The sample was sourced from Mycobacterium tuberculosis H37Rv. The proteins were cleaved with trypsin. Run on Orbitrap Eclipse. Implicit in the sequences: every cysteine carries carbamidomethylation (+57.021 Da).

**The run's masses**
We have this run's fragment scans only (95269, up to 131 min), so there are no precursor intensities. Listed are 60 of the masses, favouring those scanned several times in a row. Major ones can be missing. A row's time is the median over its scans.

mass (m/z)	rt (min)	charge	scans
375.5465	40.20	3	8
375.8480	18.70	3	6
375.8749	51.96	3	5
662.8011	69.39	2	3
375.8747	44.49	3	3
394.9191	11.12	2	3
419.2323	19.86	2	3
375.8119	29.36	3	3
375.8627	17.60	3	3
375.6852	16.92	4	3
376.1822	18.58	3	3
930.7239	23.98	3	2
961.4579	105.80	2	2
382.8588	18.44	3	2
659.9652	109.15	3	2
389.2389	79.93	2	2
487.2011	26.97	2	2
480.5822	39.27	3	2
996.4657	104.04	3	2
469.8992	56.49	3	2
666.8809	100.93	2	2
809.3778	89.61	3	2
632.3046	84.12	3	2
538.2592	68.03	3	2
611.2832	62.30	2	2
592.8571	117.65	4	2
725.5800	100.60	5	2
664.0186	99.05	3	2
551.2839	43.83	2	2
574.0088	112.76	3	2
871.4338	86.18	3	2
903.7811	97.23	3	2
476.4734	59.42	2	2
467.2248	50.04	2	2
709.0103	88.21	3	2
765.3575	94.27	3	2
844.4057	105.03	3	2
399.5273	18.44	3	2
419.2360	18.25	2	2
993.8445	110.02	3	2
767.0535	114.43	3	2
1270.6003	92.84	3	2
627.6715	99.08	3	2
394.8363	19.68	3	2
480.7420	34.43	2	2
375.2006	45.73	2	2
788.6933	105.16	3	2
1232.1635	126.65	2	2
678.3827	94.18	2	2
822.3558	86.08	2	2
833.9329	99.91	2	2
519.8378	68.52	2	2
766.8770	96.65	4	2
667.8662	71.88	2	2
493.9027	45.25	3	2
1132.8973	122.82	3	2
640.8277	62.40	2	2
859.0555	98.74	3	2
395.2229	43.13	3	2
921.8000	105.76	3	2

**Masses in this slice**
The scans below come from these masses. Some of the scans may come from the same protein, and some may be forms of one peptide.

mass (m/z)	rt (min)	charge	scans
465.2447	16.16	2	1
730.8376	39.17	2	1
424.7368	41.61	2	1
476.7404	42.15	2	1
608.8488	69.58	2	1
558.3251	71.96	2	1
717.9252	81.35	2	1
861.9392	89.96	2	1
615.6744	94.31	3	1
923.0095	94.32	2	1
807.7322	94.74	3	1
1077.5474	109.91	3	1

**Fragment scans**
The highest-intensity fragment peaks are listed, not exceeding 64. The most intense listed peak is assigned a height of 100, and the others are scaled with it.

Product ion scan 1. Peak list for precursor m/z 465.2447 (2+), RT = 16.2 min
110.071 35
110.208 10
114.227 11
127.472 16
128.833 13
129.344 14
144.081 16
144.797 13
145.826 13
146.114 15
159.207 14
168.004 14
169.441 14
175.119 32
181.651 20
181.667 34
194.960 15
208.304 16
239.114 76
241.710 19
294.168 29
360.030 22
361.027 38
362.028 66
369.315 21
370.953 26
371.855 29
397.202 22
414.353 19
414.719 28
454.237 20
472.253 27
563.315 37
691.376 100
Fragment matches: [(175.119, "y1+"), (563.315, "y5+"), (691.376, "y6+"), (414.719, "y7++"), (239.114, "b2+"), (110.071, "Imm-H")]
Proposed peptide: THQITSSR
ID confidence: 0.75
Other candidates: another sequence or form, 0.25

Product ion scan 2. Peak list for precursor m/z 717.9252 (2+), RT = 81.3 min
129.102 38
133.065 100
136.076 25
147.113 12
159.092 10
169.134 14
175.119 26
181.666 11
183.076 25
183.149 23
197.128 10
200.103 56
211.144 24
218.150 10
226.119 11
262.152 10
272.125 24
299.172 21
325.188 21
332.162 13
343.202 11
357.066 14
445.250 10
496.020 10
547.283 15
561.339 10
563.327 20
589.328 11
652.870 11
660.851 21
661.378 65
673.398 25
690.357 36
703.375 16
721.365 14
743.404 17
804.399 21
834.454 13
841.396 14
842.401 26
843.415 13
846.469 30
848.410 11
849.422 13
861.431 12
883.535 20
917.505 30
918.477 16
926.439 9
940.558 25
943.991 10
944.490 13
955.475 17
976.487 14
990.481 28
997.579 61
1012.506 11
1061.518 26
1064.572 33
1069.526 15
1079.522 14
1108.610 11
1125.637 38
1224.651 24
Fragment matches: [(175.119, "y1+"), (262.152, "y2+"), (673.398, "y7+"), (883.535, "y9+"), (940.558, "y10+"), (997.579, "y11+"), (1125.637, "y12+"), (563.327, "y12++"), (661.378, "y14++"), (211.144, "b2+"), (1108.610, "y12-NH3+"), (652.870, "y14-NH3++"), (183.149, "a2+"), (299.172, "internal GGIA"), (325.188, "internal PVQ")]
Proposed peptide: IPVQGGPIGGIAISR
ID confidence: 0.99
Further peaks fit a co-eluting peptide: VGDVFAGTVVVSER (2+, m/z 717.88): b3+ 272.125, y5+ 589.328, y8+ 846.469, y9+ 917.505, y10+ 1064.572

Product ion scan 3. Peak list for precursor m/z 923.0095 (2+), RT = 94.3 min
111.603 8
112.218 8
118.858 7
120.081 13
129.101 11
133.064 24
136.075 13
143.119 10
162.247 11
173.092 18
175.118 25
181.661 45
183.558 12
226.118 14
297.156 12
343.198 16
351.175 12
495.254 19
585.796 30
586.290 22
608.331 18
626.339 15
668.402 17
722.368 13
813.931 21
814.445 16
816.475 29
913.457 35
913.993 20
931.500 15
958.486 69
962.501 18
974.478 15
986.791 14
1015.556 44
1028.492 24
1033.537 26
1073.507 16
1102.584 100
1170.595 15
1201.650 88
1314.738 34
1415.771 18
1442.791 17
Fragment matches: [(175.118, "y1+"), (1015.556, "y9+"), (1102.584, "y10+"), (1201.650, "y11+"), (1314.738, "y12+"), (1415.771, "y13+"), (173.092, "b2+"), (343.198, "b4+"), (626.339, "b7-H2O+"), (913.993, "parent-H2O++")]
Proposed peptide: TAVASTIVSGTEQLALQR
ID confidence: 0.90

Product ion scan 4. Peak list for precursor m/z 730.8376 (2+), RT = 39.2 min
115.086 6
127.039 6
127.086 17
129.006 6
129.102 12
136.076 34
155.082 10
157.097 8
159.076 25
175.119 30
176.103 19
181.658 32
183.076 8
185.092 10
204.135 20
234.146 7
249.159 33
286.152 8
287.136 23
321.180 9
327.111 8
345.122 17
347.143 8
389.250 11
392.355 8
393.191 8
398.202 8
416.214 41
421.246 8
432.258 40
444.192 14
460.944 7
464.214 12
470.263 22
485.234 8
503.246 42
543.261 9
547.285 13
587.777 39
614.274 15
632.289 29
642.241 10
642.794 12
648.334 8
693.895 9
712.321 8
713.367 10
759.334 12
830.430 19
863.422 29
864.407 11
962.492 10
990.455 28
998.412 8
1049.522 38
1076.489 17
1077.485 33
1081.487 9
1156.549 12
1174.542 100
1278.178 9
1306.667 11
Fragment matches: [(204.135, "y2+"), (416.214, "y4+"), (503.246, "y5+"), (632.289, "y6+"), (830.430, "y8+"), (990.455, "y9+"), (1077.485, "y10+"), (1174.542, "y11+"), (587.777, "y11++"), (159.076, "b2+"), (287.136, "b3+"), (129.102, "y1-H2O+"), (398.202, "y4-H2O+"), (485.234, "y5-H2O+"), (614.274, "y6-H2O+"), (642.794, "y12-H2O++"), (157.097, "internal PS-CO"), (185.092, "internal PS"), (327.111, "internal PSC-H2O"), (345.122, "internal PSC"), (444.192, "internal PSCV"), (543.261, "internal PSCVV")]
Proposed peptide: TGQPSCVVESPDGK
ID confidence: 0.99

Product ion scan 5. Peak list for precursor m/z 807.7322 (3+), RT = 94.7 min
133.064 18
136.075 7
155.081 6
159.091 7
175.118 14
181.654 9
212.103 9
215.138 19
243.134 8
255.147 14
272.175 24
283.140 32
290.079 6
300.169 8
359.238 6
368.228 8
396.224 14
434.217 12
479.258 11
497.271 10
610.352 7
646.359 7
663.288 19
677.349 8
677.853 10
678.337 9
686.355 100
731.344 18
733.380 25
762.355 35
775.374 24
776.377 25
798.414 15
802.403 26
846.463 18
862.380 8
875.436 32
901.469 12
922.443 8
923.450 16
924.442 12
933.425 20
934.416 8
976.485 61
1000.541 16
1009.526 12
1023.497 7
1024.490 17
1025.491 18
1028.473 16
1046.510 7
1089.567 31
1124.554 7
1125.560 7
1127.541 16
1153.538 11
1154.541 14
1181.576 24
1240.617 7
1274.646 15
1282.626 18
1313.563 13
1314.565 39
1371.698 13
Fragment matches: [(175.118, "y1+"), (731.344, "y7+"), (862.380, "y8+"), (933.425, "y9+"), (1046.510, "y10+")]
Proposed peptide: VTQTVTSVNEPFAIAMGNAEANR with an M+1 precursor
ID confidence: 0.35
Other candidates: VTQTVTSVN[+0.9840]EPFAIAMGNAEANR, 0.20; ITDPSSPAANDTRTSDFSGTKPR, 0.10; another sequence or form, 0.35

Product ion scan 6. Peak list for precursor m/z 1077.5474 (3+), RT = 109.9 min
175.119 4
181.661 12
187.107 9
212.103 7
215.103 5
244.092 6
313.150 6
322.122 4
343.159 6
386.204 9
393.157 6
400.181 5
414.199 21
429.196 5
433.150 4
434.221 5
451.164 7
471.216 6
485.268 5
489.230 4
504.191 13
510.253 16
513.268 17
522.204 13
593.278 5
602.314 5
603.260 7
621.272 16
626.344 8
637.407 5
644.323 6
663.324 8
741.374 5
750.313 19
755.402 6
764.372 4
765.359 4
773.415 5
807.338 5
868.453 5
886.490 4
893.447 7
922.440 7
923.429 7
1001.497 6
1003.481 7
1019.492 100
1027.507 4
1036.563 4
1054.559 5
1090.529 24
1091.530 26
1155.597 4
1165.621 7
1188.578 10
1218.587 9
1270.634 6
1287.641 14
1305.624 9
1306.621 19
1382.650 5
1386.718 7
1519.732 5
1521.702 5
Fragment matches: [(175.119, "y1+"), (434.221, "y3+"), (663.324, "y5+"), (764.372, "y6+"), (922.440, "y8+"), (1019.492, "y9+"), (510.253, "y9++"), (1090.529, "y10+"), (1218.587, "y11+"), (1305.624, "y12+"), (1519.732, "y14+"), (244.092, "b3+"), (343.159, "b4+"), (414.199, "b5+"), (513.268, "b6+"), (626.344, "b7+"), (741.374, "b8+"), (1001.497, "y9-H2O+"), (386.204, "a5+"), (485.268, "a6+"), (187.107, "internal VS"), (215.103, "internal DV"), (429.196, "internal DVVD"), (1091.530, "y10+ iso1")]
Proposed peptide: GADVAVLDTTTGALIDVVDVSQAPGTTTQCVR
ID confidence: 0.99

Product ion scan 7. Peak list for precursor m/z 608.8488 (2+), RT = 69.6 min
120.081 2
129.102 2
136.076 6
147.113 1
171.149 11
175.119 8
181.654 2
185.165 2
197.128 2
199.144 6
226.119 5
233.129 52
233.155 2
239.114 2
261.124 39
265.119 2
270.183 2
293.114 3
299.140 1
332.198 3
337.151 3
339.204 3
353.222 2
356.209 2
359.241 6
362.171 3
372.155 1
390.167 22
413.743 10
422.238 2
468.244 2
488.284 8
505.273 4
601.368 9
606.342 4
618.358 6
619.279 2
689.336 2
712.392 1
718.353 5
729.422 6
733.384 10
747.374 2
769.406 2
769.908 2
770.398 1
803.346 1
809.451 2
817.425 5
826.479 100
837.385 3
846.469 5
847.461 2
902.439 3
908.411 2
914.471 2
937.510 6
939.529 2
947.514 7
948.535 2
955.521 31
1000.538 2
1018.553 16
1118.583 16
Fragment matches: [(175.119, "y1+"), (505.273, "y5+"), (618.358, "y6+"), (733.384, "y7+"), (846.469, "y8+"), (947.514, "y9+"), (1018.553, "y10+"), (199.144, "b2+"), (270.183, "b3+"), (1000.538, "y10-H2O+"), (353.222, "b4-H2O+"), (171.149, "a2+")]
Proposed peptide: VVATIDIGSSVR
ID confidence: 0.99

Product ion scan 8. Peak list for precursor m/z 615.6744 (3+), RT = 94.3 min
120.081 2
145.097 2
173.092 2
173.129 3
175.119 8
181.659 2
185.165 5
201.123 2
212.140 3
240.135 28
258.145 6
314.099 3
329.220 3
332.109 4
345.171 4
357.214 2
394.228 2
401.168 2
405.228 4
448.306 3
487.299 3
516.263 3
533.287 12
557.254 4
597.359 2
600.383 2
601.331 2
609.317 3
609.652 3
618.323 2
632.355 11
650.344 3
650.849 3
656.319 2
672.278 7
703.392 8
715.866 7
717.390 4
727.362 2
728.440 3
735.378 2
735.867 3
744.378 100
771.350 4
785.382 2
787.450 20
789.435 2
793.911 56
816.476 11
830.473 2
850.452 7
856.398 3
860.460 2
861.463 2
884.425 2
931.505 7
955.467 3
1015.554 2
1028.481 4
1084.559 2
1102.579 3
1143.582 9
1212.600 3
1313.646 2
Same neutral mass as scan 3, at another charge and at about the same time. Shared peaks include that scan's b2+, y1+, y9+ and y10+.
Fragment matches: [(175.119, "y1+"), (487.299, "y4+"), (600.383, "y5+"), (728.440, "y6+"), (1015.554, "y9+"), (1102.579, "y10+"), (601.331, "y11++"), (173.092, "b2+"), (145.097, "a2+")]
Proposed peptide: TAVASTIVSGTEQLALQR
ID confidence: 0.90
Further peaks fit a co-eluting peptide: GSLVGMRPDDLAVQMVR (3+, m/z 615.32): b3+ 258.145, b4+ 357.214, y3+ 405.228, y4+ 533.287, y5+ 632.355, y6+ 703.392, y7+ 816.476, y8+ 931.505, b10+ 1028.481, y10+ 1143.582, b12+ 1212.600

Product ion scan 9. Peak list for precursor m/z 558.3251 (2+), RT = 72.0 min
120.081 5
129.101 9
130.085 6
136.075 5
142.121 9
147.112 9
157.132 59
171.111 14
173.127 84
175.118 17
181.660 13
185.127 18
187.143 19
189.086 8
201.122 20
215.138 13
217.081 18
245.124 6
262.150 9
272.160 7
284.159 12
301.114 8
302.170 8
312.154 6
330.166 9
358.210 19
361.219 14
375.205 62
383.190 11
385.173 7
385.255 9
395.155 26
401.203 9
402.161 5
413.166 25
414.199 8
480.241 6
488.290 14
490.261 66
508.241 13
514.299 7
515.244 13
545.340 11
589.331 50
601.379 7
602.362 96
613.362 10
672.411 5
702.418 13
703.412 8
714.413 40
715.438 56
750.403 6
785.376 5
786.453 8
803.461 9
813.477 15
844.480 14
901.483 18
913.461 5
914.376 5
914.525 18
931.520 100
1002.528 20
Fragment matches: [(175.118, "y1+"), (545.340, "y5+"), (602.362, "y6+"), (715.438, "y7+"), (844.480, "y8+"), (931.520, "y9+"), (185.127, "b2+"), (272.160, "b3+"), (401.203, "b4+"), (358.210, "y3-NH3+"), (514.299, "y10-NH3++"), (383.190, "b4-H2O+"), (157.132, "a2+")]
Proposed peptide: AISEIGGLVTR
ID confidence: 0.99
Further peaks fit a co-eluting peptide: ITDNALIPMK (2+, m/z 558.31): y1+ 147.112, b2+ 215.138, b3+ 330.166, y3+ 375.205, y4+ 488.290, b5+ 515.244, y6+ 672.411, y7+ 786.453, y8+ 901.483, y9+ 1002.528

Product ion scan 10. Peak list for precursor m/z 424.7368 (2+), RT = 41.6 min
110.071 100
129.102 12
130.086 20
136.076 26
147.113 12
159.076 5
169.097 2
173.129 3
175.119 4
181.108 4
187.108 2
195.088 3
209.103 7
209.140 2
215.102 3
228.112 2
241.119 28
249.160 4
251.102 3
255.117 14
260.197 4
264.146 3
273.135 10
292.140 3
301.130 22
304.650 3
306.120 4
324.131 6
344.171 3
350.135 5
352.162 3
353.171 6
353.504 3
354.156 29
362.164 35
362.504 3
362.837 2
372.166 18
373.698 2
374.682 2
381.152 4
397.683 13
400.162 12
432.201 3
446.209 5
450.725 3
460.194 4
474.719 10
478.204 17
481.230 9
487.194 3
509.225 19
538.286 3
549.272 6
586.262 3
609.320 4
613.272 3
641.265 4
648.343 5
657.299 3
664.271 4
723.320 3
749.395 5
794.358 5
Fragment matches: [(175.119, "y1+"), (549.272, "y4+"), (648.343, "y5+"), (749.395, "y6+"), (173.129, "a2+")]
Proposed peptide: VTVLCTR
ID confidence: 0.90
Further peaks fit a co-eluting peptide: HYAHVDAPGHADYIK (4+, m/z 424.21): y1+ 147.113, y2+ 260.197, b2+ 301.130, b3+ 372.166, b4+ 509.225, y4+ 538.286, y5+ 609.320, b6+ 723.320, b7+ 794.358

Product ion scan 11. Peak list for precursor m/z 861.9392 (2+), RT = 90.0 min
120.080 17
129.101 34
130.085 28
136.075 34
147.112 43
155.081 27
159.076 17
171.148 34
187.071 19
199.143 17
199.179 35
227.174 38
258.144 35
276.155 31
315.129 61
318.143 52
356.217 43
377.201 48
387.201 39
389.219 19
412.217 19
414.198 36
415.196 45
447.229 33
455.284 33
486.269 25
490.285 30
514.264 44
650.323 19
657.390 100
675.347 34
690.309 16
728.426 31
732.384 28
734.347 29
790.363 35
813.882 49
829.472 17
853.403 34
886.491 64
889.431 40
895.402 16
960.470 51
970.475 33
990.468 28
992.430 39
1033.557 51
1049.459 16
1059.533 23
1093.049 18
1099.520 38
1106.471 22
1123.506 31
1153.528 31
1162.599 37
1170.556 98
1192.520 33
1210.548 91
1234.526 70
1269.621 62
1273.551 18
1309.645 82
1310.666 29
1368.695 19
Fragment matches: [(147.112, "y1+"), (657.390, "y7+"), (728.426, "y8+"), (829.472, "y9+"), (886.491, "y10+"), (1033.557, "y11+"), (1162.599, "y12+"), (187.071, "b2+"), (315.129, "b3+"), (414.198, "b4+"), (690.309, "b6+"), (129.101, "y1-H2O+"), (130.085, "y1-NH3+"), (1049.459, "b10-NH3+"), (159.076, "a2+"), (258.144, "internal SAV"), (412.217, "internal PGSAV"), (120.080, "Imm-F")]
Proposed peptide: DAQVFEFGTAPGSAVVK
ID confidence: 0.99
Further peaks fit a co-eluting peptide: LLEVVAESDEHLLEK (2+, m/z 862.46): b2+ 227.174, y2+ 276.155, b3+ 356.217, b4+ 455.284, y8+ 970.475, y9+ 1099.520, y10+ 1170.556, y11+ 1269.621, y12+ 1368.695

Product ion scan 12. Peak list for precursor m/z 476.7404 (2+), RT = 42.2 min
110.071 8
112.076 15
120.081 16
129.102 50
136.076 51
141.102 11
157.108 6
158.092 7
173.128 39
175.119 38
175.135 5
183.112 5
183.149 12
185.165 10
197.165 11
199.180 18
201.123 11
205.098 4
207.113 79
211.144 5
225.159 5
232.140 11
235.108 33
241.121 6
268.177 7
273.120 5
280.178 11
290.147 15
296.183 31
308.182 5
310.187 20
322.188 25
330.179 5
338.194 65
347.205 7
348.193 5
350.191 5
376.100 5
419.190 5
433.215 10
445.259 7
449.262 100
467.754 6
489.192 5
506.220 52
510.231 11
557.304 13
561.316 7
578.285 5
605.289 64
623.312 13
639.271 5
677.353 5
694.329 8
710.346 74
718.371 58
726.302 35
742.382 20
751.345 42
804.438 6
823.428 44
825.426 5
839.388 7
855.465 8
Fragment matches: [(175.119, "y1+"), (290.147, "y2+"), (419.190, "y3+"), (506.220, "y4+"), (605.289, "y5+"), (718.371, "y6+"), (235.108, "b2+"), (348.193, "b3+"), (157.108, "y1-H2O+"), (158.092, "y1-NH3+"), (273.120, "y2-NH3+"), (489.192, "y4-NH3+"), (330.179, "b3-H2O+"), (207.113, "a2+"), (136.076, "Imm-Y")]
Proposed peptide: AYLVSEDR
ID confidence: 0.99
Further peaks fit a co-eluting peptide: KLSFETAR (2+, m/z 476.27): y3+ 347.205, y5+ 623.312, y6+ 710.346, y7+ 823.428

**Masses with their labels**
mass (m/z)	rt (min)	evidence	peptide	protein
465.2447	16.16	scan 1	THQITSSR (uncertain)	Rv1057, if the peptide is right
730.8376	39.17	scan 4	TGQPSCVVESPDGK	Rv1057
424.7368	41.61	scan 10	VTVLCTR	Rv1057
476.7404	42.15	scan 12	AYLVSEDR	Rv1057
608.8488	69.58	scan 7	VVATIDIGSSVR	Rv1057
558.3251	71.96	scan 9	AISEIGGLVTR	Rv1057
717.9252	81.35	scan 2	IPVQGGPIGGIAISR	Rv1057
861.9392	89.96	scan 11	DAQVFEFGTAPGSAVVK	Rv1057
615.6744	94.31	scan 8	TAVASTIVSGTEQLALQR	Rv1057
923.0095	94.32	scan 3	TAVASTIVSGTEQLALQR	Rv1057
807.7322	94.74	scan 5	VTQTVTSVNEPFAIAMGNAEANR with an M+1 precursor (only a guess)	Rv1057, if the peptide is right
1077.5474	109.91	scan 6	GADVAVLDTTTGALIDVVDVSQAPGTTTQCVR	Rv1057

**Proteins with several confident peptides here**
- Scans 2, 3, 4, 6, 7, 8, 9, 10, 11 and 12: 9 peptides of Seven-bladed beta-propeller protein Rv1057 (Rv1057, O53405). These scans cover residues 15-46, 147-178, 236-247, 286-296, 306-320, 330-343 and 357-374 of its 393 residues. Scans 1 and 5 may belong here too.